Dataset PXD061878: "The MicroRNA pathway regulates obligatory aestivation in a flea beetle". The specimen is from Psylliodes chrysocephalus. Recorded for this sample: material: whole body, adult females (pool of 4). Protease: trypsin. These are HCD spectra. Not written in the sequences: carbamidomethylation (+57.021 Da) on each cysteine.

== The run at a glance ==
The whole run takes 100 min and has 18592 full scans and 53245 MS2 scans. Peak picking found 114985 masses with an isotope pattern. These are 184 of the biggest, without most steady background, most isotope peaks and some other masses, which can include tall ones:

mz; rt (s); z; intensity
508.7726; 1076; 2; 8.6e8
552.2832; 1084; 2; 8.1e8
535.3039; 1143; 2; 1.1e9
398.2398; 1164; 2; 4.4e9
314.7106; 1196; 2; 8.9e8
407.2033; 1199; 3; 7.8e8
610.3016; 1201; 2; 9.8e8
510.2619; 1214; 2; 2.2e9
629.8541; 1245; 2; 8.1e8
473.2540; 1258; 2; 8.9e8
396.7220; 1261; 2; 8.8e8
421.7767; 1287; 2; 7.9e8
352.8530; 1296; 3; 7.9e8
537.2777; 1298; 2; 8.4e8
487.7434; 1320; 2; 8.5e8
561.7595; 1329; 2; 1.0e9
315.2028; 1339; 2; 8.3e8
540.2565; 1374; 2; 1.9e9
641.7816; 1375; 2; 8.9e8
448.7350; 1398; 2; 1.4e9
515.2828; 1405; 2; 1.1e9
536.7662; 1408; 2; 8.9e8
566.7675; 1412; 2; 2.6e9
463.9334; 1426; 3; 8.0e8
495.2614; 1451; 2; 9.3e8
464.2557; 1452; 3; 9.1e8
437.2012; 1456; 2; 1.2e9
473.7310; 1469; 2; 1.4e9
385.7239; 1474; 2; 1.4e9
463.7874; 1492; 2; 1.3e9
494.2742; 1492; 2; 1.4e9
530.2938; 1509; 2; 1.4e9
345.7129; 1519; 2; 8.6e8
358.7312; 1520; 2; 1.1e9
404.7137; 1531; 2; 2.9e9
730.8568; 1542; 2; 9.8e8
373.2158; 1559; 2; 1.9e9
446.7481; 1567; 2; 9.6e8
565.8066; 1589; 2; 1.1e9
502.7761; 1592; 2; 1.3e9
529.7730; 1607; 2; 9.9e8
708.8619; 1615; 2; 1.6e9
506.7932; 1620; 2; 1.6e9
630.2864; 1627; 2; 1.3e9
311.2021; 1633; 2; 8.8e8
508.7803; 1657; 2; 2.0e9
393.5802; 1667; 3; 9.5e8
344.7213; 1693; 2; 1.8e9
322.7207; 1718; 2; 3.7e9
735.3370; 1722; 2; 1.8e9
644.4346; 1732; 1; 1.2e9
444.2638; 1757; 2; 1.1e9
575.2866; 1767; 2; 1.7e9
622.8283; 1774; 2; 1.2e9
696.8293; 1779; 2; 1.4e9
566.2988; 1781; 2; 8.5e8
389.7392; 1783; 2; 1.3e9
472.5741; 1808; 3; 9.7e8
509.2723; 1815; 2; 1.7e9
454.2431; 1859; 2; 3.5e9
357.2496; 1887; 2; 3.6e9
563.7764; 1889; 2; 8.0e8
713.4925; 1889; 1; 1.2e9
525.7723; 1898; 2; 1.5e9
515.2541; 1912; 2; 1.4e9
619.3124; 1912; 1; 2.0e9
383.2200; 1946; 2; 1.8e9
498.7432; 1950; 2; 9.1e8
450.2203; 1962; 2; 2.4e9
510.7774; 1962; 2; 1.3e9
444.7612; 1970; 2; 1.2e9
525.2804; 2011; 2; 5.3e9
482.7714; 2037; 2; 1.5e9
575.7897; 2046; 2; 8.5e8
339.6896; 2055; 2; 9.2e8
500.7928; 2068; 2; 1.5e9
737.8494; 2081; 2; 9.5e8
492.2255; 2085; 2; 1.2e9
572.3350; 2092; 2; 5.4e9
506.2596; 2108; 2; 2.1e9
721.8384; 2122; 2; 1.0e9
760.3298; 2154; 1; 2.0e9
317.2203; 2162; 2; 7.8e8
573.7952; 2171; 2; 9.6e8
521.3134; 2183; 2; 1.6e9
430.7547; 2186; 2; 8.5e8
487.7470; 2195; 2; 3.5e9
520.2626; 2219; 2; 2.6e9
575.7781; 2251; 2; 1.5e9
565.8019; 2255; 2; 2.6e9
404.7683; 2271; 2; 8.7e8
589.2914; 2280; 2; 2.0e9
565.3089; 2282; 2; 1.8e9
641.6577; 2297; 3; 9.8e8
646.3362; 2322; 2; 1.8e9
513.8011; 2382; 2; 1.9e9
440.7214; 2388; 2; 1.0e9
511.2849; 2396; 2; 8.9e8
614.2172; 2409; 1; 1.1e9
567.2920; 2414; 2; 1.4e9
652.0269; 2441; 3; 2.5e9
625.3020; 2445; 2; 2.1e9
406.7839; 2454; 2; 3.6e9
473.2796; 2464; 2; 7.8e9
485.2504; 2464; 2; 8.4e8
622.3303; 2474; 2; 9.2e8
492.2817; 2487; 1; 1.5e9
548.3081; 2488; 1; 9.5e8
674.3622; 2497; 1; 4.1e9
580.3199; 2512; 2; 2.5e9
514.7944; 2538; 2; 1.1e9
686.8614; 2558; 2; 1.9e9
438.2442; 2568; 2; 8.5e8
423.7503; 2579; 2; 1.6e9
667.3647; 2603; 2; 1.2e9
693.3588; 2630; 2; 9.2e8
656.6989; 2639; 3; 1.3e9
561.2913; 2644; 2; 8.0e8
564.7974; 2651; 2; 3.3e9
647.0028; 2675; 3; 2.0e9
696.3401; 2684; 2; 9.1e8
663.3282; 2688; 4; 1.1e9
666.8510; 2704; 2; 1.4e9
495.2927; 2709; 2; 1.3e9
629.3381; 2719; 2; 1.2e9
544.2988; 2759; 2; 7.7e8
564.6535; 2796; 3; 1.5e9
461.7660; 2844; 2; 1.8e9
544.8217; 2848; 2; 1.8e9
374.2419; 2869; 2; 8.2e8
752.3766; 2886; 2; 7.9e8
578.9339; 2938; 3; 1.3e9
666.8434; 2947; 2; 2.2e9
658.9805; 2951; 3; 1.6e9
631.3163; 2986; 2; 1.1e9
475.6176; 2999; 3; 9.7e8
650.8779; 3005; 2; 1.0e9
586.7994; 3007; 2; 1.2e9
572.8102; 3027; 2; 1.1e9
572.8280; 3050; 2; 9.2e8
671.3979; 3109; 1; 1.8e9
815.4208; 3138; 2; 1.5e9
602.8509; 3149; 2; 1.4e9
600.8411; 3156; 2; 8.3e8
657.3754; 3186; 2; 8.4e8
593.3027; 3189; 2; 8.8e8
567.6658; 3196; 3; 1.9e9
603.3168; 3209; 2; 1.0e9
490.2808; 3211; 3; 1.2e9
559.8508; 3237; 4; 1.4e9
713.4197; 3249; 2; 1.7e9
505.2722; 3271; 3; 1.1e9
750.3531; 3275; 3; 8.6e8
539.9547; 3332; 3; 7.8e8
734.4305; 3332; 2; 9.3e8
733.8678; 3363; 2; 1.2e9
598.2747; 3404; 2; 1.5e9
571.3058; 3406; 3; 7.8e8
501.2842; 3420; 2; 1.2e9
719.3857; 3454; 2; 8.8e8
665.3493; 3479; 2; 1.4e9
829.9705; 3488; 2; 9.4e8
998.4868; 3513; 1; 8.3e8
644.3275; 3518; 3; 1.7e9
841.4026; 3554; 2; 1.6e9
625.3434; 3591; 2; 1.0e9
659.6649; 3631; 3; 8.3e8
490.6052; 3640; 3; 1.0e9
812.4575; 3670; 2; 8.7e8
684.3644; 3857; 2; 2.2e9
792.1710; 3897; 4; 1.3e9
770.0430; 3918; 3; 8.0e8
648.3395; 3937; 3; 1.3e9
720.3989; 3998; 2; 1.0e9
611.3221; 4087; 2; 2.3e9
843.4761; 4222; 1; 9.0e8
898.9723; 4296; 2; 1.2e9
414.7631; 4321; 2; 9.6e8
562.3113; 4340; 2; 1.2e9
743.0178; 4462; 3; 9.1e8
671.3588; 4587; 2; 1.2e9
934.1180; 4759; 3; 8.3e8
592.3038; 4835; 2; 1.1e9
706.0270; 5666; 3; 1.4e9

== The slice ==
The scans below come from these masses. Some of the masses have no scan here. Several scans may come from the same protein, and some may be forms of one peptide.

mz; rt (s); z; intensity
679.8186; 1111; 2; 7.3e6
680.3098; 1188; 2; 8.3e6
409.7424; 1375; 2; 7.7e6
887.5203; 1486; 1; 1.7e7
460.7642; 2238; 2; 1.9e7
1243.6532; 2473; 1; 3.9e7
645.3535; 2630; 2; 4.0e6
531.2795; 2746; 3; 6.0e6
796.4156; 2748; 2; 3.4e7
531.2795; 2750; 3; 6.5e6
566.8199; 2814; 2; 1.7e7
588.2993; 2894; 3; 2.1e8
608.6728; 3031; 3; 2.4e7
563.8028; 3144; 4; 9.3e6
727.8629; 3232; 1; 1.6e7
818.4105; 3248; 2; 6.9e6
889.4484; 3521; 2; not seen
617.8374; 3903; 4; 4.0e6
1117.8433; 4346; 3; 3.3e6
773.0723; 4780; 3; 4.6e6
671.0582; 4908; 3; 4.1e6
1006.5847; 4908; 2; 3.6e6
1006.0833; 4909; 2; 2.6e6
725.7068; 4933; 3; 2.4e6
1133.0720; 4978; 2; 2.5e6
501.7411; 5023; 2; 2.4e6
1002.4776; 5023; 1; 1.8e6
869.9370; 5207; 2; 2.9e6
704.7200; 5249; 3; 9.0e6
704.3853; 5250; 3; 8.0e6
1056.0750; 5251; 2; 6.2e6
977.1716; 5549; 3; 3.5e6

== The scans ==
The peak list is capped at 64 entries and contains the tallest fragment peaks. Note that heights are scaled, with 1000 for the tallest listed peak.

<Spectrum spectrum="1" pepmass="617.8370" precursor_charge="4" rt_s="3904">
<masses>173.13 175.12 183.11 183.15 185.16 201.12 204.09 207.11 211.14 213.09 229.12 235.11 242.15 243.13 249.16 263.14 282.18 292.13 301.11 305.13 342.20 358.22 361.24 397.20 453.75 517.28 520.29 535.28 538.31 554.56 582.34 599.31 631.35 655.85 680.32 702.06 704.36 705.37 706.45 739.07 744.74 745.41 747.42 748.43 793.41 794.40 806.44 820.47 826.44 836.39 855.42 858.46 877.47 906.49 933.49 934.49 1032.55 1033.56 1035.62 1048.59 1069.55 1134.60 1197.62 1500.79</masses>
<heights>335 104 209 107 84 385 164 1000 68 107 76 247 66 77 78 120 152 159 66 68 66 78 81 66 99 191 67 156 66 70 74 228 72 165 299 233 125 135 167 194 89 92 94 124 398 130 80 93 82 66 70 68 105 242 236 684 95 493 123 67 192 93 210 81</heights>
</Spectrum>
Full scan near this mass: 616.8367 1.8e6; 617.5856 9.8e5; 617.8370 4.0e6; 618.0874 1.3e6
Leading candidate: AYQGGPLKIEVLGAYLLCMNKK selected as M+2 (90%)
Source protein: Uncharacterized protein (PSYICH_LOCUS10360, A0A9P0CXU6)
Interpreted peaks: 520.29 -> y4, 680.32 -> y5, 793.41 -> y6, 397.20 -> y6²⁺, 906.49 -> y7, 453.75 -> y7²⁺, 1069.55 -> y8, 535.28 -> y8²⁺, 1197.62 -> y10, 599.31 -> y10²⁺, 655.85 -> y11²⁺, 826.44 -> y14²⁺, 702.06 -> y19³⁺, 744.74 -> y20³⁺, 235.11 -> b2, 207.11 -> a2, 242.15 -> internal LGA, 292.13 -> internal GAY, 342.20 -> internal IEV

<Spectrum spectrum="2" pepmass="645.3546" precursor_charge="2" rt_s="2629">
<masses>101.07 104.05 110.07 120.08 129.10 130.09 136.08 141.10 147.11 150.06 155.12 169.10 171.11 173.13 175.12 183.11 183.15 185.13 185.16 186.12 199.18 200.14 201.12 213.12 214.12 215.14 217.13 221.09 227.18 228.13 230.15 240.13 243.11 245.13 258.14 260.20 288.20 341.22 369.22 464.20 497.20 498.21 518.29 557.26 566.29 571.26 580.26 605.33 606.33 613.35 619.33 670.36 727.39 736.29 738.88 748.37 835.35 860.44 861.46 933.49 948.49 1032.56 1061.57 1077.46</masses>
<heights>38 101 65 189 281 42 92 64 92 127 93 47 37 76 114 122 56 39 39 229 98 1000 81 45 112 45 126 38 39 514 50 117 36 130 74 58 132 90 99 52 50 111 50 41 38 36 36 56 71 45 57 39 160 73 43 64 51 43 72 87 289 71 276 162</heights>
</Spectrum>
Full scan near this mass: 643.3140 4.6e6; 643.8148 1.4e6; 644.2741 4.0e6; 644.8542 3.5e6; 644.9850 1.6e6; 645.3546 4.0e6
Leading candidate: NIISLETEEIK selected as M+1 (99%)
Source protein: C-type lectin domain-containing protein (PSYICH_LOCUS13209, A0A9P0D6T7)
Interpreted peaks: 147.11 -> y1, 260.20 -> y2, 518.29 -> y4, 619.33 -> y5, 748.37 -> y6, 861.46 -> y7, 948.49 -> y8, 1061.57 -> y9, 228.13 -> b2, 341.22 -> b3, 129.10 -> y1-H2O, 130.09 -> y1-NH3, 200.14 -> a2

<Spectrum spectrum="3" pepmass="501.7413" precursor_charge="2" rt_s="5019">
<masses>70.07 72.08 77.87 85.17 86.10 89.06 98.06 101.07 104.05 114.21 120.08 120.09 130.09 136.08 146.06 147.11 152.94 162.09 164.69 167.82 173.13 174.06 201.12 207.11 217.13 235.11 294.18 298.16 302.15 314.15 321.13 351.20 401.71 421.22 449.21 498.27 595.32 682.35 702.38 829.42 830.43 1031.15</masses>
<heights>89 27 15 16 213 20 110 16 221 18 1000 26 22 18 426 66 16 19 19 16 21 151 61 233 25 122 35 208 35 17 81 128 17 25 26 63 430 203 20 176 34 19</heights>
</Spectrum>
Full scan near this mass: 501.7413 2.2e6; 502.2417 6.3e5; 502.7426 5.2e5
Leading candidate: [Acetyl]-MFSPFGFK (99%)
Source protein: Uncharacterized protein (PSYICH_LOCUS9939, A0A9P0GFX2)
Interpreted peaks: 147.11 -> y1, 294.18 -> y2, 351.20 -> y3, 498.27 -> y4, 595.32 -> y5, 298.16 -> y5²⁺, 682.35 -> y6, 829.42 -> y7, 174.06 -> b1, 321.13 -> b2, 130.09 -> y1-NH3, 146.06 -> a1, 207.11 -> internal FS-CO, 235.11 -> internal FS, 302.15 -> internal PFG, 449.21 -> internal PFGF, 70.07 -> imm P, 104.05 -> imm M, 120.08 -> imm F

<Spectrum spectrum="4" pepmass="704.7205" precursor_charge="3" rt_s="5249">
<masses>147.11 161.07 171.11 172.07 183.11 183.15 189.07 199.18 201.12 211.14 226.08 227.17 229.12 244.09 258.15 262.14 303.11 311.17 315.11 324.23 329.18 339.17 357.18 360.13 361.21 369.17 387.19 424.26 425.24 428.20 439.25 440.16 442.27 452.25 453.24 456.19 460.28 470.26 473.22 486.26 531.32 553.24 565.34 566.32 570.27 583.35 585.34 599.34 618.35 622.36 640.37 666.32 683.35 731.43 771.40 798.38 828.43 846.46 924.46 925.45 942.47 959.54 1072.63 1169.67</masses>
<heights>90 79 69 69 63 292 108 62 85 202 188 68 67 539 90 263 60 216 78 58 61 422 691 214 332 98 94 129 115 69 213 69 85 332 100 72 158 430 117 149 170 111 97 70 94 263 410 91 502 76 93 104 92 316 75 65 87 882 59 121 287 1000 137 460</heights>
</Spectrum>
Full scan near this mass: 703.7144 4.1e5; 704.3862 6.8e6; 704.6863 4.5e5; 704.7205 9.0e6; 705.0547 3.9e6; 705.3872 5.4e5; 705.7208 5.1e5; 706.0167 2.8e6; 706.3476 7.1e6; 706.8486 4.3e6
Leading candidate: ENLLIGMGNPLLDISAVVDK selected as M+1 (99%)
Source protein: Adenosine kinase (PSYICH_LOCUS13323, A0A9P0GJP3)
Interpreted peaks: 147.11 -> y1, 262.14 -> y2, 361.21 -> y3, 460.28 -> y4, 531.32 -> y5, 618.35 -> y6, 731.43 -> y7, 846.46 -> y8, 959.54 -> y9, 1072.63 -> y10, 1169.67 -> y11, 585.34 -> y11²⁺, 244.09 -> b2, 357.18 -> b3, 470.26 -> b4, 583.35 -> b5, 640.37 -> b6, 771.40 -> b7, 828.43 -> b8, 942.47 -> b9, 442.27 -> y4-H2O, 226.08 -> b2-H2O, 339.17 -> b3-H2O, 452.25 -> b4-H2O, 565.34 -> b5-H2O, 566.32 -> b5-NH3, 622.36 -> b6-H2O, 924.46 -> b9-H2O, 925.45 -> b9-NH3, 329.18 -> a3, 161.07 -> internal GM-CO, 171.11 -> internal IG, 172.07 -> internal GN, 183.11 -> internal IS-H2O, 183.15 -> internal PL-CO, 189.07 -> internal GM, 199.18 -> internal LL-CO, 201.12 -> internal IS, 211.14 -> internal PL, 227.17 -> internal LL, 229.12 -> internal LD, 258.15 -> internal SAV, 303.11 -> internal MGN, 324.23 -> internal PLL, 360.13 -> internal GMGN, 387.19 -> internal DISA, 439.25 -> internal PLLD

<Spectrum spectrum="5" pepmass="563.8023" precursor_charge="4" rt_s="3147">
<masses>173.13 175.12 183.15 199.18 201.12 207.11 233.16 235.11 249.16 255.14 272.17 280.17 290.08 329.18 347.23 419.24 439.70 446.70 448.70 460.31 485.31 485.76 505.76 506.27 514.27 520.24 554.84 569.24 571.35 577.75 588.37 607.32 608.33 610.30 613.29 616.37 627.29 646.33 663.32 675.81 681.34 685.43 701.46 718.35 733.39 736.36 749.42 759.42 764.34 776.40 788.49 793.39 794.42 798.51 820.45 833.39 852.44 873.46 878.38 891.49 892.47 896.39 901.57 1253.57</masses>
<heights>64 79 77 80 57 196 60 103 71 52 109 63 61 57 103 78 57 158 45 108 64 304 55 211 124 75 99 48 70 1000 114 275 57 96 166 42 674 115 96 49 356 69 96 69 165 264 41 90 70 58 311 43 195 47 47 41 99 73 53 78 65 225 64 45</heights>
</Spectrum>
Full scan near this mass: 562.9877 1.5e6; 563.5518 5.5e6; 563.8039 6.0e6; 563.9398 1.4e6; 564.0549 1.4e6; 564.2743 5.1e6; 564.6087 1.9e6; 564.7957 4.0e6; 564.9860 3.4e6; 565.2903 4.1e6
Leading candidate: GRPDNSHQFDVPLSLQLSLK selected as M+1 (99%)
Source protein: C-type lectin domain-containing protein (PSYICH_LOCUS13209, A0A9P0D6T7)
Interpreted peaks: 347.23 -> y3, 460.31 -> y4, 588.37 -> y5, 701.46 -> y6, 788.49 -> y7, 901.57 -> y8, 627.29 -> b6, 764.34 -> b7, 446.70 -> b8²⁺, 520.24 -> b9²⁺, 577.75 -> b10²⁺, 1253.57 -> b11, 675.81 -> b12²⁺, 571.35 -> y5-NH3, 569.24 -> b10-NH3²⁺, 329.18 -> internal SLQ

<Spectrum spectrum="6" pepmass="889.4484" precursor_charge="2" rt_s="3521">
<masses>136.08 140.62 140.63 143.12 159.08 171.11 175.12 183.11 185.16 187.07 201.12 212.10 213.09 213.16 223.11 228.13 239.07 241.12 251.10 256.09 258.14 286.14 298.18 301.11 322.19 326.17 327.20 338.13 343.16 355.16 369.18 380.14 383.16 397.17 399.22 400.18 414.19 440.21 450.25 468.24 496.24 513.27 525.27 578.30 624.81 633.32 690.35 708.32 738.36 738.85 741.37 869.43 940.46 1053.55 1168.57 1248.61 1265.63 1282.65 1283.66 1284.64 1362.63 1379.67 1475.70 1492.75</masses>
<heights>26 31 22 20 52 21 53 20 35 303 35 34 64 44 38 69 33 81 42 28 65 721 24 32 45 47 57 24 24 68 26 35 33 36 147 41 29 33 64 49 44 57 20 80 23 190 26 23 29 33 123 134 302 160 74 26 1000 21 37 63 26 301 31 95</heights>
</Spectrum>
Leading candidate: DAVLNPDIAQYQQFR (99%)
Source protein: Uncharacterized protein (PSYICH_LOCUS10360, A0A9P0CXU6)
Interpreted peaks: 175.12 -> y1, 322.19 -> y2, 450.25 -> y3, 578.30 -> y4, 741.37 -> y5, 869.43 -> y6, 940.46 -> y7, 1053.55 -> y8, 1168.57 -> y9, 1265.63 -> y10, 633.32 -> y10²⁺, 1379.67 -> y11, 1492.75 -> y12, 187.07 -> b2, 286.14 -> b3, 399.22 -> b4, 513.27 -> b5, 1248.61 -> y10-NH3, 624.81 -> y10-NH3²⁺, 1362.63 -> y11-NH3, 496.24 -> b5-NH3, 708.32 -> b7-NH3, 159.08 -> a2, 258.14 -> a3, 143.12 -> internal AV-CO, 171.11 -> internal AV, 185.16 -> internal VL-CO, 212.10 -> internal NP, 213.09 -> internal PD, 213.16 -> internal VL, 228.13 -> internal LN, 326.17 -> internal PDI, 327.20 -> internal VLN, 440.21 -> internal LNPD, 525.27 -> internal PDIAQ, 136.08 -> imm Y

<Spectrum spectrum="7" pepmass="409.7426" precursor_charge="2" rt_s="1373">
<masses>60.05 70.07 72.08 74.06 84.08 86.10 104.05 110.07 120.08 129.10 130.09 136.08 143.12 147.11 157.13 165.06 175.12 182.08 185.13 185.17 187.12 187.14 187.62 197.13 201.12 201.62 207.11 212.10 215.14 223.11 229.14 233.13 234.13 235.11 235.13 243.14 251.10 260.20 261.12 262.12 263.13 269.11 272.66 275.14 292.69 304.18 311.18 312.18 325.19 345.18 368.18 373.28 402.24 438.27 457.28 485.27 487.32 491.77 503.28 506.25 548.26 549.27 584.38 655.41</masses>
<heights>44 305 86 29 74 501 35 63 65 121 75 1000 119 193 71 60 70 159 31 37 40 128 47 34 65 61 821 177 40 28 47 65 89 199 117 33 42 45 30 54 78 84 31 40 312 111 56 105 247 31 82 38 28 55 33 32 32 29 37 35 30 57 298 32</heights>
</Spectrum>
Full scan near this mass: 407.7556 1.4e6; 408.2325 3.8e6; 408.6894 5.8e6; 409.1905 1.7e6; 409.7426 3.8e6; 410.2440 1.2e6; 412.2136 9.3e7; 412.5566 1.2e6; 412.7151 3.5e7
Leading candidate: YAPNIIK (95%)
Source protein: Glycoside hydrolase family 31 (PSYICH_LOCUS4516, A0A9P0CPN3)
Interpreted peaks: 147.11 -> y1, 260.20 -> y2, 373.28 -> y3, 487.32 -> y4, 584.38 -> y5, 292.69 -> y5²⁺, 655.41 -> y6, 235.11 -> b2, 129.10 -> y1-H2O, 130.09 -> y1-NH3, 207.11 -> a2, 212.10 -> internal PN, 325.19 -> internal PNI, 438.27 -> internal PNII, 70.07 -> imm P, 84.08 -> imm K-NH3, 86.10 -> imm L/I, 136.08 -> imm Y

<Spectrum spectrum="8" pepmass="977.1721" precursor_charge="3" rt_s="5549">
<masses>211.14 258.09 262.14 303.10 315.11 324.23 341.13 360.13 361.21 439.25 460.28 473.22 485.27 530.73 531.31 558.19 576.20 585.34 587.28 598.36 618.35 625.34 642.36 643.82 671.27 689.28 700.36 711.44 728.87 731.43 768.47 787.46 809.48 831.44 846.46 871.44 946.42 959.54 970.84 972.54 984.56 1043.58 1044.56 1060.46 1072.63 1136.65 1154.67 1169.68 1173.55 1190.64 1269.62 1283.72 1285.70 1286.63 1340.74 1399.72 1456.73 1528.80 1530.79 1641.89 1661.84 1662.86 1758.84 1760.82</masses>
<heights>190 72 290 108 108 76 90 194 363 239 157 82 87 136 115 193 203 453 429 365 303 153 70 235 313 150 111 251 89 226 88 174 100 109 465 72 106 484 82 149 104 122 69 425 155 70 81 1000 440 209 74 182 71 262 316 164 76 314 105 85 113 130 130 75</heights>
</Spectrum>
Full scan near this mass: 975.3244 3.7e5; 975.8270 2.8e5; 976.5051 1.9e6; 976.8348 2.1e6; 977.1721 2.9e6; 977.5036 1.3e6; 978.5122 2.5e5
Leading candidate: [Formyl]-M[Oxidation]EGDTIKENLLIGMGNPLLDISAVVDK (45%); M[Oxidation]EGDTIK[Formyl]ENLLIGMGNPLLDISAVVDK (30%); M[Oxidation]EGDT[Formyl]IKENLLIGMGNPLLDISAVVDK (10%)
These differ only in where the modification sits.
Source protein: Adenosine kinase (PSYICH_LOCUS13323, A0A9P0GJP3)
Interpreted peaks for the leading candidate: 262.14 -> y2, 361.21 -> y3, 460.28 -> y4, 531.31 -> y5, 618.35 -> y6, 731.43 -> y7, 846.46 -> y8, 959.54 -> y9, 1072.63 -> y10, 1169.68 -> y11, 585.34 -> y11²⁺, 1283.72 -> y12, 1340.74 -> y13, 1528.80 -> y15, 1641.89 -> y16, 1760.82 -> b16, 211.14 -> internal PL, 324.23 -> internal PLL, 360.13 -> internal GMGN, 439.25 -> internal PLLD, 485.27 -> internal IKEN

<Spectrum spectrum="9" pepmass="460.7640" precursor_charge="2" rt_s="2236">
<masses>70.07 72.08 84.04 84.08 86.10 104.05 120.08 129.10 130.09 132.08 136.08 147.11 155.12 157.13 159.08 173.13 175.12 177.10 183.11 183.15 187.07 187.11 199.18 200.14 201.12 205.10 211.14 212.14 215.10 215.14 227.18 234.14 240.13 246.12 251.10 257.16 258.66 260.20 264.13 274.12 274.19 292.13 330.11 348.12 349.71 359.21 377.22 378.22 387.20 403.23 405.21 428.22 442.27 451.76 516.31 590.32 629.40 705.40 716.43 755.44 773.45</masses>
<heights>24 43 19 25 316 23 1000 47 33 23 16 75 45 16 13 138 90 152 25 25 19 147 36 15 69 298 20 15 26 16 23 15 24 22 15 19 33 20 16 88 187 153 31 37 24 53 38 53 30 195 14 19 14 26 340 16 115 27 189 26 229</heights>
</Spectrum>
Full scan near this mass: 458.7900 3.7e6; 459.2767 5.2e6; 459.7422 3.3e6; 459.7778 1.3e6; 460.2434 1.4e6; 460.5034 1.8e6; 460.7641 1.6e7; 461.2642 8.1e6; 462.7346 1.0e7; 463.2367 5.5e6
Leading candidate: FGSLIEVR (99%)
Source protein: Glycoside hydrolase family 31 (PSYICH_LOCUS4516, A0A9P0CPN3)
Interpreted peaks: 175.12 -> y1, 274.19 -> y2, 403.23 -> y3, 516.31 -> y4, 258.66 -> y4²⁺, 629.40 -> y5, 716.43 -> y6, 773.45 -> y7, 205.10 -> b2, 292.13 -> b3, 405.21 -> b4, 257.16 -> y2-NH3, 349.71 -> y6-H2O²⁺, 755.44 -> y7-H2O, 378.22 -> y7-H2O²⁺, 274.12 -> b3-H2O, 387.20 -> b4-H2O, 177.10 -> a2, 264.13 -> a3, 377.22 -> a4, 451.76 -> precursor-H2O²⁺, 173.13 -> internal SL-CO, 183.11 -> internal SL-H2O, 199.18 -> internal LI-CO, 201.12 -> internal SL, 227.18 -> internal LI, 72.08 -> imm V, 84.04 -> imm E-H2O, 86.10 -> imm L/I, 120.08 -> imm F

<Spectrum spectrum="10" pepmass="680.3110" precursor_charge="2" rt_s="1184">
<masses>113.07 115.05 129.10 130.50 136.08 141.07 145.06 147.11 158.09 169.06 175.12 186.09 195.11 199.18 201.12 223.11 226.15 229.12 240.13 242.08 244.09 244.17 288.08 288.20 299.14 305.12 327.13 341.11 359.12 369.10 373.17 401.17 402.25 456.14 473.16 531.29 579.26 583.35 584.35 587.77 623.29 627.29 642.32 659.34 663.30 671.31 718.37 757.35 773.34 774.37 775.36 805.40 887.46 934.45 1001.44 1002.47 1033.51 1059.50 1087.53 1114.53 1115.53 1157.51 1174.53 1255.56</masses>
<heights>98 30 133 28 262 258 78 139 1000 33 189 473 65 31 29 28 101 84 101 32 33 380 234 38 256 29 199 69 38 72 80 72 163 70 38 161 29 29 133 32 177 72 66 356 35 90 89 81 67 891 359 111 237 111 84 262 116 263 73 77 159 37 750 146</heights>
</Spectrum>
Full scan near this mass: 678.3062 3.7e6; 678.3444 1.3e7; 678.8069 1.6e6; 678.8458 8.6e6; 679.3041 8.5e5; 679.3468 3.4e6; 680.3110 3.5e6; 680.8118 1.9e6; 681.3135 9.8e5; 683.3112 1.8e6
Leading candidate: NAN[Deamidated]GDIDQENLR (99%)
Source protein: Uncharacterized protein (PSYICH_LOCUS10360, A0A9P0CXU6)
Interpreted peaks: 175.12 -> y1, 288.20 -> y2, 402.25 -> y3, 531.29 -> y4, 659.34 -> y5, 774.37 -> y6, 887.46 -> y7, 1002.47 -> y8, 1059.50 -> y9, 1174.53 -> y10, 587.77 -> y10²⁺, 623.29 -> y11²⁺, 186.09 -> b2, 473.16 -> b5, 642.32 -> y5-NH3, 757.35 -> y6-NH3, 1157.51 -> y10-NH3, 579.26 -> y10-NH3²⁺, 169.06 -> b2-NH3, 341.11 -> b4-NH3, 456.14 -> b5-NH3, 158.09 -> a2, 671.31 -> precursor-H2O²⁺, 201.12 -> internal DI-CO, 229.12 -> internal DI, 244.09 -> internal DQ, 288.08 -> internal N[Deamidated]GD, 359.12 -> internal AN[Deamidated]GD, 401.17 -> internal N[Deamidated]GDI

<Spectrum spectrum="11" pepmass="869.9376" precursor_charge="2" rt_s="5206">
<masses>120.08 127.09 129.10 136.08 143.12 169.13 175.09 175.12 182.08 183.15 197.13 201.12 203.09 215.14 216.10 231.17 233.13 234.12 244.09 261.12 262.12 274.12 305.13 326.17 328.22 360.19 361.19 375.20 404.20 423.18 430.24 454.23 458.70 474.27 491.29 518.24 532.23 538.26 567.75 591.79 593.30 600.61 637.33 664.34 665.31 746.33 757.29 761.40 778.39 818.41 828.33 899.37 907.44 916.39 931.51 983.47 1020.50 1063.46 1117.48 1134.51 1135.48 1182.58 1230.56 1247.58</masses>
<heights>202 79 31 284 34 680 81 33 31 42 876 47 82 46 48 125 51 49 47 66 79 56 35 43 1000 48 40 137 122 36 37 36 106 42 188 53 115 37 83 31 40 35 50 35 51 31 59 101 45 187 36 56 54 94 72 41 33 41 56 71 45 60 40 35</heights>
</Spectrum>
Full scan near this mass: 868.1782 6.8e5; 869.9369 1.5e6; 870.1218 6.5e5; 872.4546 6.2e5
Leading candidate: unknown

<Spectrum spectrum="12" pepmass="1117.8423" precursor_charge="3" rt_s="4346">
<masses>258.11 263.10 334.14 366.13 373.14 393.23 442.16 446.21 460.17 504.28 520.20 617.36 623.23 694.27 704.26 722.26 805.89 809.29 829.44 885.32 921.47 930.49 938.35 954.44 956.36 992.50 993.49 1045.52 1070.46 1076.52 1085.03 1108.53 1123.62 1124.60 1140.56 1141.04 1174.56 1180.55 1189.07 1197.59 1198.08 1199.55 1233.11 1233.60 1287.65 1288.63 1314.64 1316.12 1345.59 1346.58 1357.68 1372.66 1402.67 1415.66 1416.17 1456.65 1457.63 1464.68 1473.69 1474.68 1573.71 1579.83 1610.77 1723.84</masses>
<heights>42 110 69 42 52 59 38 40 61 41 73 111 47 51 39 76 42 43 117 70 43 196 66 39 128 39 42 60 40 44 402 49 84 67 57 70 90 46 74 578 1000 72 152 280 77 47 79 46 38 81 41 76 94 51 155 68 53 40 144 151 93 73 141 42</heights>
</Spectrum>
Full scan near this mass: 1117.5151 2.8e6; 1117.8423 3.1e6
Leading candidate: FDAGESDYAPQPSNFIHADIEDTPDILSER selected as M+2 (98%)
Source protein: Glycoside hydrolase family 31 (PSYICH_LOCUS4516, A0A9P0CPN3)
Interpreted peaks: 504.28 -> y4, 617.36 -> y5, 829.44 -> y7, 930.49 -> y8, 1045.52 -> y9, 1174.56 -> y10, 1287.65 -> y11, 1402.67 -> y12, 1473.69 -> y13, 1610.77 -> y14, 805.89 -> y14²⁺, 1723.84 -> y15, 1085.03 -> y19²⁺, 1197.59 -> y21²⁺, 1233.11 -> y22²⁺, 1314.64 -> y23²⁺, 1415.66 -> y25²⁺, 263.10 -> b2, 334.14 -> b3, 520.20 -> b5, 722.26 -> b7, 885.32 -> b8, 956.36 -> b9, 1076.52 -> y19-NH3²⁺, 1140.56 -> y20-NH3²⁺, 1189.07 -> y21-NH3²⁺, 704.26 -> b7-H2O, 938.35 -> b9-H2O, 694.27 -> a7, 258.11 -> internal AGE, 366.13 -> internal SDY, 373.14 -> internal DAGE, 446.21 -> internal PSNF, 1233.60 -> y22²⁺ isotope, 1416.17 -> y25²⁺ isotope

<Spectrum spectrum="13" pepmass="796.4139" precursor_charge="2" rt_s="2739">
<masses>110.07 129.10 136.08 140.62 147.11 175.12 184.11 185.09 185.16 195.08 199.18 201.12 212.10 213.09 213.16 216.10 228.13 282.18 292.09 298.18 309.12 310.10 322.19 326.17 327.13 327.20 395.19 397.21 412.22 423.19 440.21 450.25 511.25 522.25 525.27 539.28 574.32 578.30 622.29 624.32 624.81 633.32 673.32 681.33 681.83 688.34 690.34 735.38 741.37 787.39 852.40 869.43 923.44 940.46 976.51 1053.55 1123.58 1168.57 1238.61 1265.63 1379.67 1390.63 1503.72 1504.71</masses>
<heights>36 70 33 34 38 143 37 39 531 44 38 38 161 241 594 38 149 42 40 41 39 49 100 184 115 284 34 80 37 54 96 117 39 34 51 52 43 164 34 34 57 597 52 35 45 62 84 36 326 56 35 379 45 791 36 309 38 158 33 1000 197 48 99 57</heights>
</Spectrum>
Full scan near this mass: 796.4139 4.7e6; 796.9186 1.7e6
Against scan 6, this peptide measures about 186.07 Da lighter. Recurring here: scan 6's y5, y6, y7, y8, y9, y10, y10²⁺ and y11. Shifted by that mass: that scan's b4 to 213.16 (b2 here), b5 to 327.20 (b3 here).
Leading candidate: VLNPDIAQYQQFR (99%)
Source protein: Uncharacterized protein (PSYICH_LOCUS10360, A0A9P0CXU6)
Interpreted peaks: 175.12 -> y1, 322.19 -> y2, 450.25 -> y3, 578.30 -> y4, 741.37 -> y5, 869.43 -> y6, 940.46 -> y7, 1053.55 -> y8, 1168.57 -> y9, 1265.63 -> y10, 633.32 -> y10²⁺, 1379.67 -> y11, 690.34 -> y11²⁺, 213.16 -> b2, 327.20 -> b3, 539.28 -> b5, 852.40 -> y6-NH3, 923.44 -> y7-NH3, 624.81 -> y10-NH3²⁺, 681.33 -> y11-H2O²⁺, 522.25 -> b5-NH3, 185.16 -> a2, 184.11 -> internal NP-CO, 185.09 -> internal PD-CO, 212.10 -> internal NP, 213.09 -> internal PD, 228.13 -> internal LN, 326.17 -> internal PDI, 397.21 -> internal PDIA, 440.21 -> internal LNPD, 525.27 -> internal PDIAQ, 136.08 -> imm Y, 681.83 -> y11-H2O²⁺ isotope

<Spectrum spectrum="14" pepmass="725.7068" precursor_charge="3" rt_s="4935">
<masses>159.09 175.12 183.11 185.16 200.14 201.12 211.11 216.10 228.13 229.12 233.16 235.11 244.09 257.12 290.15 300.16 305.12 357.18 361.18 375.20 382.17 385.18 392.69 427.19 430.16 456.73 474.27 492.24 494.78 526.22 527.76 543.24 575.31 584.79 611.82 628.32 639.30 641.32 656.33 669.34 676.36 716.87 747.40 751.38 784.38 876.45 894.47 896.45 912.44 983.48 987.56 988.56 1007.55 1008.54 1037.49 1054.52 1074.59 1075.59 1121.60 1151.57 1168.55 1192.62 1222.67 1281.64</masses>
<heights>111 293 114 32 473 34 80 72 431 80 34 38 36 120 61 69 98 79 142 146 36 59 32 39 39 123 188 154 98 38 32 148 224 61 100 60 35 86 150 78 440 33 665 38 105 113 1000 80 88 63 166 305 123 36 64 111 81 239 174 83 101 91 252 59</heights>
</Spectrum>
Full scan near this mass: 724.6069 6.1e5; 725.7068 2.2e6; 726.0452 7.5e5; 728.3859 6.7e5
Leading candidate: LNEDALQQAANIFATTIADR (99%)
Source protein: E3 UFM1-protein ligase 1 homolog (PSYICH_LOCUS14566, A0A9P0GMH9)
Interpreted peaks: 175.12 -> y1, 290.15 -> y2, 361.18 -> y3, 474.27 -> y4, 575.31 -> y5, 676.36 -> y6, 747.40 -> y7, 894.47 -> y8, 1007.55 -> y9, 1121.60 -> y10, 1192.62 -> y11, 228.13 -> b2, 357.18 -> b3, 543.24 -> b5, 656.33 -> b6, 784.38 -> b7, 912.44 -> b8, 983.48 -> b9, 1054.52 -> b10, 1168.55 -> b11, 1281.64 -> b12, 876.45 -> y8-H2O, 751.38 -> y14-H2O²⁺, 211.11 -> b2-NH3, 526.22 -> b5-NH3, 639.30 -> b6-NH3, 1037.49 -> b10-NH3, 200.14 -> a2, 628.32 -> a6, 216.10 -> internal NE-CO, 244.09 -> internal NE, 257.12 -> internal QQ, 300.16 -> internal DAL, 375.20 -> internal NIF, 385.18 -> internal QAAN, 430.16 -> internal NEDA

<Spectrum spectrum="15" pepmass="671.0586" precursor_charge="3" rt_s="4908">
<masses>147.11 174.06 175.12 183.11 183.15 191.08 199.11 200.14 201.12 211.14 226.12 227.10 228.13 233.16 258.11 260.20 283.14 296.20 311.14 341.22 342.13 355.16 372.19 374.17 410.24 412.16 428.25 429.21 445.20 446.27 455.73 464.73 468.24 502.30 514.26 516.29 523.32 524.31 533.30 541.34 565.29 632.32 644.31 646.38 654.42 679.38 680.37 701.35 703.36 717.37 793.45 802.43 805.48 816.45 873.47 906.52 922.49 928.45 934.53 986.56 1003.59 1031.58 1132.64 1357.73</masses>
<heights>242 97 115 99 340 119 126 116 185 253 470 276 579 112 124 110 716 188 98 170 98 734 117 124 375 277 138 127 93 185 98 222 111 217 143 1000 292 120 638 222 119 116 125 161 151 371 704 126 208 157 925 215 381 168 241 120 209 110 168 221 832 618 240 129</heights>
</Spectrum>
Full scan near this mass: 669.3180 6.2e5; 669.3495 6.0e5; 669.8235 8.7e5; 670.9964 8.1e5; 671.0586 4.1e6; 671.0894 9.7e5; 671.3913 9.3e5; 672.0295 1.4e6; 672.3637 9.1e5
Leading candidate: LNISIIPQEPILFSASLR (99%)
Source protein: Uncharacterized protein (PSYICH_LOCUS892, A0A9P0CGI8)
Interpreted peaks: 175.12 -> y1, 446.27 -> y4, 533.30 -> y5, 680.37 -> y6, 793.45 -> y7, 906.52 -> y8, 1003.59 -> y9, 502.30 -> y9²⁺, 1132.64 -> y10, 1357.73 -> y12, 679.38 -> y12²⁺, 228.13 -> b2, 341.22 -> b3, 428.25 -> b4, 541.34 -> b5, 654.42 -> b6, 986.56 -> y9-NH3, 410.24 -> b4-H2O, 523.32 -> b5-H2O, 524.31 -> b5-NH3, 200.14 -> a2, 183.11 -> internal IS-H2O, 183.15 -> internal IP-CO, 199.11 -> internal EP-CO, 201.12 -> internal IS, 211.14 -> internal IP, 226.12 -> internal PQ, 227.10 -> internal EP, 258.11 -> internal QE, 355.16 -> internal PQE, 468.24 -> internal IPQE, 565.29 -> internal PQEPI

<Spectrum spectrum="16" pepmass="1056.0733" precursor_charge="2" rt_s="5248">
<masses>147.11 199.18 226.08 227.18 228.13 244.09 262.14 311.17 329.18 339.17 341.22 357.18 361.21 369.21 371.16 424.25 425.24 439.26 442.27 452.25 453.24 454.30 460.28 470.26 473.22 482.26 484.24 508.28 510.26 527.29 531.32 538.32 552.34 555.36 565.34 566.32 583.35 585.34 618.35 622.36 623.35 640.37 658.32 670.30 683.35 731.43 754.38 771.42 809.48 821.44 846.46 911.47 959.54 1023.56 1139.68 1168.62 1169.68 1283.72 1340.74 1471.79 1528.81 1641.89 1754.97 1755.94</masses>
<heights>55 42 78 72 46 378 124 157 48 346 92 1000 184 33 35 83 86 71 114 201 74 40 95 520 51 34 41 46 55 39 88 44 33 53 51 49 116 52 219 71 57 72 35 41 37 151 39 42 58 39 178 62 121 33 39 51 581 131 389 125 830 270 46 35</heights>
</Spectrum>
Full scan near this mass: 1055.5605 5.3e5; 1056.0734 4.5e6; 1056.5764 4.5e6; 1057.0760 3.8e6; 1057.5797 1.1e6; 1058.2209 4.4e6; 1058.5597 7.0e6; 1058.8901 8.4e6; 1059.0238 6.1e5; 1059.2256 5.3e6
Leading candidate: ENLLIGMGNPLLDISAVVDK (99%)
Source protein: Adenosine kinase (PSYICH_LOCUS13323, A0A9P0GJP3)
Interpreted peaks: 147.11 -> y1, 262.14 -> y2, 361.21 -> y3, 460.28 -> y4, 531.32 -> y5, 618.35 -> y6, 731.43 -> y7, 846.46 -> y8, 959.54 -> y9, 1169.68 -> y11, 585.34 -> y11²⁺, 1283.72 -> y12, 1340.74 -> y13, 1471.79 -> y14, 1528.81 -> y15, 1641.89 -> y16, 821.44 -> y16²⁺, 1754.97 -> y17, 244.09 -> b2, 357.18 -> b3, 470.26 -> b4, 583.35 -> b5, 640.37 -> b6, 442.27 -> y4-H2O, 226.08 -> b2-H2O, 339.17 -> b3-H2O, 452.25 -> b4-H2O, 453.24 -> b4-NH3, 565.34 -> b5-H2O, 566.32 -> b5-NH3, 622.36 -> b6-H2O, 754.38 -> b7-NH3, 329.18 -> a3, 199.18 -> internal LL-CO, 227.18 -> internal LL, 228.13 -> internal NL, 341.22 -> internal NLL, 439.26 -> internal PLLD, 454.30 -> internal NLLI, 552.34 -> internal PLLDI

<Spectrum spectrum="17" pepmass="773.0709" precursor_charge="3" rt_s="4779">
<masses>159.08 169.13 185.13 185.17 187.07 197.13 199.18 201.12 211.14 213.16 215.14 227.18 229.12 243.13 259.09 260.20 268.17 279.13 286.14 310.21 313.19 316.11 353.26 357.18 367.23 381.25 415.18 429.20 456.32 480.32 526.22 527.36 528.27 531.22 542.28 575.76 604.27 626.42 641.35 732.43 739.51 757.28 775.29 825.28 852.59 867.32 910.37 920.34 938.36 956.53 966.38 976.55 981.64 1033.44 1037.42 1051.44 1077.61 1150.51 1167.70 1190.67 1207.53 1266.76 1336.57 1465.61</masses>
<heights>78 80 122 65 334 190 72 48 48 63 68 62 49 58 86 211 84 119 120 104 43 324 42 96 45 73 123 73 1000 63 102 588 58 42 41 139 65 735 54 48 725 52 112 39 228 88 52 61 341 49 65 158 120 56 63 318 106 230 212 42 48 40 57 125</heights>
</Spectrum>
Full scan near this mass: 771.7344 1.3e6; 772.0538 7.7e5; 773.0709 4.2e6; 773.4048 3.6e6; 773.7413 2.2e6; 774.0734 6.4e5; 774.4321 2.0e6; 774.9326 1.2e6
Leading candidate: ALACDDEYLVGEEILVAPVIK (99%)
Source protein: Glycoside hydrolase family 31 (PSYICH_LOCUS4516, A0A9P0CPN3)
Interpreted peaks: 260.20 -> y2, 456.32 -> y4, 527.36 -> y5, 626.42 -> y6, 739.51 -> y7, 852.59 -> y8, 981.64 -> y9, 1167.70 -> y11, 1266.76 -> y12, 185.13 -> b2, 531.22 -> b5, 775.29 -> b7, 938.36 -> b8, 1051.44 -> b9, 1150.51 -> b10, 1207.53 -> b11, 1336.57 -> b12, 1465.61 -> b13, 757.28 -> b7-H2O, 920.34 -> b8-H2O, 910.37 -> a8, 159.08 -> internal GE-CO, 169.13 -> internal PV-CO, 185.17 -> internal LV-CO, 187.07 -> internal GE, 197.13 -> internal PV, 199.18 -> internal IL-CO, 213.16 -> internal LV, 215.14 -> internal EI-CO, 227.18 -> internal IL, 243.13 -> internal EI, 259.09 -> internal EE, 268.17 -> internal VAP, 286.14 -> internal VGE, 310.21 -> internal PVI, 316.11 -> internal GEE, 367.23 -> internal VAPV, 381.25 -> internal LVAP, 415.18 -> internal VGEE, 429.20 -> internal GEEI

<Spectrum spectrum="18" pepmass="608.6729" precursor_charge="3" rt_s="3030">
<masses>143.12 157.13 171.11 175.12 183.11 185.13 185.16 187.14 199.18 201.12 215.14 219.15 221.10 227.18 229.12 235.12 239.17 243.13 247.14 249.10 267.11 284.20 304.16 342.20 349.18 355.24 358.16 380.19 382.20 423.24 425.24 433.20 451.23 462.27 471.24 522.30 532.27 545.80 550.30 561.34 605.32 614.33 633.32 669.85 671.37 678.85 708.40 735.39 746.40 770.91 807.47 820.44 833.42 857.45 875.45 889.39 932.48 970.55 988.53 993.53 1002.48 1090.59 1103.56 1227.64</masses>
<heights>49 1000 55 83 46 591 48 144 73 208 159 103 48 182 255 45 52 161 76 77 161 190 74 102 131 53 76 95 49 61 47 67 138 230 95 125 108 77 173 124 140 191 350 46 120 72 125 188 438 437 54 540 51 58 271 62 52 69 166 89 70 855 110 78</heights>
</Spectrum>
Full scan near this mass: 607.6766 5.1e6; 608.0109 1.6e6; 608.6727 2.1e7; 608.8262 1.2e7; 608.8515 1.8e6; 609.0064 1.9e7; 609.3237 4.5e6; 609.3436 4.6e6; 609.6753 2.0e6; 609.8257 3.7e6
Leading candidate: not identified
Part of the spectrum fits: LDLELTVEER (2+), giving 175.12 -> y1, 229.12 -> b2, 304.16 -> y2, 342.20 -> b3, 433.20 -> y3, 471.24 -> b4, 532.27 -> y4, 633.32 -> y5, 746.40 -> y6, 875.45 -> y7, 988.53 -> y8, 1103.56 -> y9

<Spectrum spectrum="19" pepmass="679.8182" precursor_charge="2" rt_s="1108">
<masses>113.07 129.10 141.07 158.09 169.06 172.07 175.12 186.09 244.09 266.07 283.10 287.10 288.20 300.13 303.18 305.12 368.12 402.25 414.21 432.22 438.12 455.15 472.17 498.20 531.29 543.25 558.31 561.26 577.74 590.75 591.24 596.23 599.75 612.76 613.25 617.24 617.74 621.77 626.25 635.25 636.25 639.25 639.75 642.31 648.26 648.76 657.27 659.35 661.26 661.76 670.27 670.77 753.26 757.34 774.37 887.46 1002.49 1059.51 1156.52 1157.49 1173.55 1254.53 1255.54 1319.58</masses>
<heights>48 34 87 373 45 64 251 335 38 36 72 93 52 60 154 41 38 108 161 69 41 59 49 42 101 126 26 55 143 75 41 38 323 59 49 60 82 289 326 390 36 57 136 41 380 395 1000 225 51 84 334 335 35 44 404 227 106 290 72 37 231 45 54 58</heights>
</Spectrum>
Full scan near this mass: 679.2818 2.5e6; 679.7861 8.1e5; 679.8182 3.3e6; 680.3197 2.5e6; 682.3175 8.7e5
Against scan 10, this peptide measures about 0.99 Da lighter. The peaks in common include that scan's y2, y3, y4, y5, y6, y7, y8 and y9. Shifted by that mass: that scan's b5 to 472.17, y10 to 1173.55.
Leading candidate: NANGDIDQENLR (99%)
Source protein: Uncharacterized protein (PSYICH_LOCUS10360, A0A9P0CXU6)
Interpreted peaks: 175.12 -> y1, 288.20 -> y2, 402.25 -> y3, 531.29 -> y4, 659.35 -> y5, 774.37 -> y6, 887.46 -> y7, 1002.49 -> y8, 1059.51 -> y9, 1173.55 -> y10, 186.09 -> b2, 300.13 -> b3, 472.17 -> b5, 642.31 -> y5-NH3, 1156.52 -> y10-NH3, 169.06 -> b2-NH3, 283.10 -> b3-NH3, 455.15 -> b5-NH3, 158.09 -> a2, 287.10 -> internal NGD

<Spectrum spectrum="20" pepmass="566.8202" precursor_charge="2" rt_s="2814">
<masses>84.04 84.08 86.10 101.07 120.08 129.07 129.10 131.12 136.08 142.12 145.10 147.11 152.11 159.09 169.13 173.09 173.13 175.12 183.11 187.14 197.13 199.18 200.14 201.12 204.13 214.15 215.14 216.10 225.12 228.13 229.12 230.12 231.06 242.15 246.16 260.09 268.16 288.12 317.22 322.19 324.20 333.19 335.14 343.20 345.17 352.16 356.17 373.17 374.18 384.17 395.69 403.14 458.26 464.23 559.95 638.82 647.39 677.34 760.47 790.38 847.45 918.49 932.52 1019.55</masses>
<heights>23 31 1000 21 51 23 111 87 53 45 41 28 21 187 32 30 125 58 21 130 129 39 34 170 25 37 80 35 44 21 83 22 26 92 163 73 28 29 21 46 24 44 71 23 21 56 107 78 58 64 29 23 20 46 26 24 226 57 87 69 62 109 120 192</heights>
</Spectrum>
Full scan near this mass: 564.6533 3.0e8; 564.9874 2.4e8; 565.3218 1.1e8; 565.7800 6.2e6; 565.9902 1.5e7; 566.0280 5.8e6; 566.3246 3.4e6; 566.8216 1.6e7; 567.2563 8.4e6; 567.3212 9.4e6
Leading candidate: ISGDLPYVLR (98%)
Source protein: Glycoside hydrolase family 31 (PSYICH_LOCUS4516, A0A9P0CPN3)
Interpreted peaks: 175.12 -> y1, 647.39 -> y5, 324.20 -> y5²⁺, 760.47 -> y6, 932.52 -> y8, 1019.55 -> y9, 201.12 -> b2, 373.17 -> b4, 458.26 -> y8-NH3²⁺, 183.11 -> b2-H2O, 173.13 -> a2, 229.12 -> internal DL, 260.09 -> internal SGD, 86.10 -> imm L/I, 136.08 -> imm Y

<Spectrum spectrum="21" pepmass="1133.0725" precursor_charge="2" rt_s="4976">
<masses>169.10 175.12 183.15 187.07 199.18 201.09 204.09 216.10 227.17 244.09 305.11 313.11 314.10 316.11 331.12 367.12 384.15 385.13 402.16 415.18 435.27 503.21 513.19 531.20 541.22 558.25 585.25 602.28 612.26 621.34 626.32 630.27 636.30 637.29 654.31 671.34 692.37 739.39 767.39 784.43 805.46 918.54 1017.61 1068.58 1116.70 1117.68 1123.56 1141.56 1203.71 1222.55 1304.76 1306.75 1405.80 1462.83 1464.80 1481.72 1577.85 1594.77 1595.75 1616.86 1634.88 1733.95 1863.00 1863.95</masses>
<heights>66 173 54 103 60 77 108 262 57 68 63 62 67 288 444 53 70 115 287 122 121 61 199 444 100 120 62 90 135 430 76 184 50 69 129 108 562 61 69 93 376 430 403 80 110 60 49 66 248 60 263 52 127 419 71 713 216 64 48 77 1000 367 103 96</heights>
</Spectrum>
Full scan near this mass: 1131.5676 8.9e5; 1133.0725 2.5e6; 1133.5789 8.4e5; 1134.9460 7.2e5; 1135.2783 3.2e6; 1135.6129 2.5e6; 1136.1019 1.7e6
Leading candidate: SQDAEVGDGTTSVVLLAGEFLR selected as M+1 (90%)
Source protein: T-complex protein 1 subunit eta (PSYICH_LOCUS4413, A0A9P0CRP6)
Interpreted peaks: 175.12 -> y1, 435.27 -> y3, 621.34 -> y5, 692.37 -> y6, 805.46 -> y7, 918.54 -> y8, 1017.61 -> y9, 1203.71 -> y11, 1304.76 -> y12, 1405.80 -> y13, 1462.83 -> y14, 1577.85 -> y15, 1634.88 -> y16, 1733.95 -> y17, 1863.00 -> y18, 216.10 -> b2, 331.12 -> b3, 402.16 -> b4, 531.20 -> b5, 630.27 -> b6, 1616.86 -> y16-H2O, 313.11 -> b3-H2O, 314.10 -> b3-NH3, 384.15 -> b4-H2O, 385.13 -> b4-NH3, 513.19 -> b5-H2O, 612.26 -> b6-H2O, 503.21 -> a5, 602.28 -> a6, 1123.56 -> precursor-H2O²⁺, 187.07 -> internal DA, 199.18 -> internal LL-CO, 201.09 -> internal AE, 227.17 -> internal LL, 244.09 -> internal QD, 316.11 -> internal DAE, 415.18 -> internal DAEV

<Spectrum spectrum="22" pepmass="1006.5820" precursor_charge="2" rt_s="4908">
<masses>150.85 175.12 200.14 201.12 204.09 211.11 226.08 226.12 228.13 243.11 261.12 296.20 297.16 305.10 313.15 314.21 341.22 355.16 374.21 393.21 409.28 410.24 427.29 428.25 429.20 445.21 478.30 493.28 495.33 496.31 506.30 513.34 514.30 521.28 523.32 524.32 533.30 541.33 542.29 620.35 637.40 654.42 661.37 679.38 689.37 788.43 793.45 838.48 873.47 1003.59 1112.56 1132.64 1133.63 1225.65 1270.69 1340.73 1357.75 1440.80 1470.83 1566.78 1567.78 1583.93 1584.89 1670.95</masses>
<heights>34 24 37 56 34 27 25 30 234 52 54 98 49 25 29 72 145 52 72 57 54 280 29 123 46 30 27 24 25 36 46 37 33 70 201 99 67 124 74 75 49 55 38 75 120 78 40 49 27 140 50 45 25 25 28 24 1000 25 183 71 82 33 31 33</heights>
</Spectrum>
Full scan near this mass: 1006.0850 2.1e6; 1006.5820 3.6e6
Leading candidate: LNISIIPQEPILFSASLR selected as M+1 (99%)
Source protein: Uncharacterized protein (PSYICH_LOCUS892, A0A9P0CGI8)
Interpreted peaks: 175.12 -> y1, 793.45 -> y7, 1003.59 -> y9, 1132.64 -> y10, 1357.75 -> y12, 679.38 -> y12²⁺, 1470.83 -> y13, 1583.93 -> y14, 1670.95 -> y15, 228.13 -> b2, 341.22 -> b3, 428.25 -> b4, 541.33 -> b5, 654.42 -> b6, 1340.73 -> y12-NH3, 211.11 -> b2-NH3, 410.24 -> b4-H2O, 523.32 -> b5-H2O, 637.40 -> b6-NH3, 200.14 -> a2, 513.34 -> a5, 201.12 -> internal IS, 226.12 -> internal PQ, 296.20 -> internal ISI-H2O, 314.21 -> internal ISI, 355.16 -> internal PQE, 427.29 -> internal ISII

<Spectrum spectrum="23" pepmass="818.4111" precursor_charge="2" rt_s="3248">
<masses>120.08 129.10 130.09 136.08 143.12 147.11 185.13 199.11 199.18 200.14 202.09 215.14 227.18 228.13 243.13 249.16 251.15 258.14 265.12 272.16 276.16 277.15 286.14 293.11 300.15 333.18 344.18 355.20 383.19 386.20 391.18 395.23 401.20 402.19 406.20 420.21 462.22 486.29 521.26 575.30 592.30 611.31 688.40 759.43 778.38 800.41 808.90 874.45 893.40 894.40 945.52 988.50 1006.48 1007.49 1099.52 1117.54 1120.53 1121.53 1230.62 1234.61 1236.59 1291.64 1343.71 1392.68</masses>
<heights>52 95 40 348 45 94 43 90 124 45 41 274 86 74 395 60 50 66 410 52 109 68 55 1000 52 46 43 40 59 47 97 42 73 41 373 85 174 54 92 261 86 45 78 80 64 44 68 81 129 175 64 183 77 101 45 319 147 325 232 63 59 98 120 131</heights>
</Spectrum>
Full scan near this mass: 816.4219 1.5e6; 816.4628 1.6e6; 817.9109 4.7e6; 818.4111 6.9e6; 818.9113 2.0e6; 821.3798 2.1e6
Leading candidate: YELLENDAILADEK (99%)
Source protein: Adenosine kinase (PSYICH_LOCUS13323, A0A9P0GJP3)
Interpreted peaks: 147.11 -> y1, 276.16 -> y2, 391.18 -> y3, 462.22 -> y4, 575.30 -> y5, 759.43 -> y7, 874.45 -> y8, 988.50 -> y9, 1117.54 -> y10, 1230.62 -> y11, 1343.71 -> y12, 293.11 -> b2, 406.20 -> b3, 129.10 -> y1-H2O, 130.09 -> y1-NH3, 258.14 -> y2-H2O, 1099.52 -> y10-H2O, 265.12 -> a2, 185.13 -> internal AI, 199.18 -> internal LL-CO, 215.14 -> internal EL-CO, 227.18 -> internal LL, 243.13 -> internal EL, 300.15 -> internal DAI, 136.08 -> imm Y

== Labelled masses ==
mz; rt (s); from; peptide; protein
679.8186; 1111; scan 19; NANGDIDQENLR; Uncharacterized protein (A0A9P0CXU6)
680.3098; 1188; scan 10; NAN[Deamidated]GDIDQENLR; Uncharacterized protein (A0A9P0CXU6)
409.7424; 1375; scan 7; YAPNIIK; Glycoside hydrolase family 31 (A0A9P0CPN3)
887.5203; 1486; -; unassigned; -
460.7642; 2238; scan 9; FGSLIEVR; Glycoside hydrolase family 31 (A0A9P0CPN3)
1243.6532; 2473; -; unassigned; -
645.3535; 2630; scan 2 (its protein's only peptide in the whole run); NIISLETEEIK selected as M+1; C-type lectin domain-containing protein (A0A9P0D6T7) (rests on one peptide)
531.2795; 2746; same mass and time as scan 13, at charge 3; VLNPDIAQYQQFR; Uncharacterized protein (A0A9P0CXU6)
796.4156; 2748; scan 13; VLNPDIAQYQQFR; Uncharacterized protein (A0A9P0CXU6)
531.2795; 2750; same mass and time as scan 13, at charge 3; VLNPDIAQYQQFR; Uncharacterized protein (A0A9P0CXU6)
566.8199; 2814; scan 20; ISGDLPYVLR; Glycoside hydrolase family 31 (A0A9P0CPN3)
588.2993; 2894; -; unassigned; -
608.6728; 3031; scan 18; unassigned; -
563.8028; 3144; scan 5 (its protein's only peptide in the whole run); GRPDNSHQFDVPLSLQLSLK selected as M+1; C-type lectin domain-containing protein (A0A9P0D6T7) (rests on one peptide)
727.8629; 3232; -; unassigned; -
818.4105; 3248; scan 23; YELLENDAILADEK; Adenosine kinase (A0A9P0GJP3)
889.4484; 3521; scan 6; DAVLNPDIAQYQQFR; Uncharacterized protein (A0A9P0CXU6)
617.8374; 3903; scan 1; AYQGGPLKIEVLGAYLLCMNKK selected as M+2; Uncharacterized protein (A0A9P0CXU6)
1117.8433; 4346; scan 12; FDAGESDYAPQPSNFIHADIEDTPDILSER selected as M+2; Glycoside hydrolase family 31 (A0A9P0CPN3)
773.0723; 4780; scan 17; ALACDDEYLVGEEILVAPVIK; Glycoside hydrolase family 31 (A0A9P0CPN3)
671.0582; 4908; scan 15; LNISIIPQEPILFSASLR; Uncharacterized protein (A0A9P0CGI8)
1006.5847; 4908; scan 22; LNISIIPQEPILFSASLR selected as M+1; Uncharacterized protein (A0A9P0CGI8)
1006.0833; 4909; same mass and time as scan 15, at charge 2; LNISIIPQEPILFSASLR; Uncharacterized protein (A0A9P0CGI8)
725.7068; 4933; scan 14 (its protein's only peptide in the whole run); LNEDALQQAANIFATTIADR; E3 UFM1-protein ligase 1 homolog (A0A9P0GMH9) (rests on one peptide)
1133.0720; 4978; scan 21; SQDAEVGDGTTSVVLLAGEFLR selected as M+1; T-complex protein 1 subunit eta (A0A9P0CRP6)
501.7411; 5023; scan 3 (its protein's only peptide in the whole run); [Acetyl]-MFSPFGFK; Uncharacterized protein (A0A9P0GFX2) (rests on one peptide)
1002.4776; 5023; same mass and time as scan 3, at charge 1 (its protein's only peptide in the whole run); [Acetyl]-MFSPFGFK; Uncharacterized protein (A0A9P0GFX2) (rests on one peptide)
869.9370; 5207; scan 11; unassigned; -
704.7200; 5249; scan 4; ENLLIGMGNPLLDISAVVDK selected as M+1; Adenosine kinase (A0A9P0GJP3)
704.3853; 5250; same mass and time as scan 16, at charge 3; ENLLIGMGNPLLDISAVVDK; Adenosine kinase (A0A9P0GJP3)
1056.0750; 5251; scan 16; ENLLIGMGNPLLDISAVVDK; Adenosine kinase (A0A9P0GJP3)
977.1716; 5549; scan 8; [Formyl]-M[Oxidation]EGDTIKENLLIGMGNPLLDISAVVDK (site uncertain); Adenosine kinase (A0A9P0GJP3)

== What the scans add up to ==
- Scans 1, 6, 10, 13 and 19: 4 peptides of Uncharacterized protein (PSYICH_LOCUS10360, A0A9P0CXU6). These scans cover residues 254-268, 285-306 and 311-322 of its 376 residues.
- Scans 2 and 5: 2 peptides of C-type lectin domain-containing protein (PSYICH_LOCUS13209, A0A9P0D6T7). These scans cover residues 398-417 and 482-492 of its 1112 residues.
- Scans 4, 8, 16 and 23: 3 peptides of Adenosine kinase (PSYICH_LOCUS13323, A0A9P0GJP3). These scans cover residues 1-27 and 33-46 of its 346 residues.
- Scans 7, 9, 12, 17 and 20: 5 peptides of Glycoside hydrolase family 31 (PSYICH_LOCUS4516, A0A9P0CPN3). These scans cover residues 135-144, 385-414, 422-429, 537-543 and 569-589 of its 636 residues.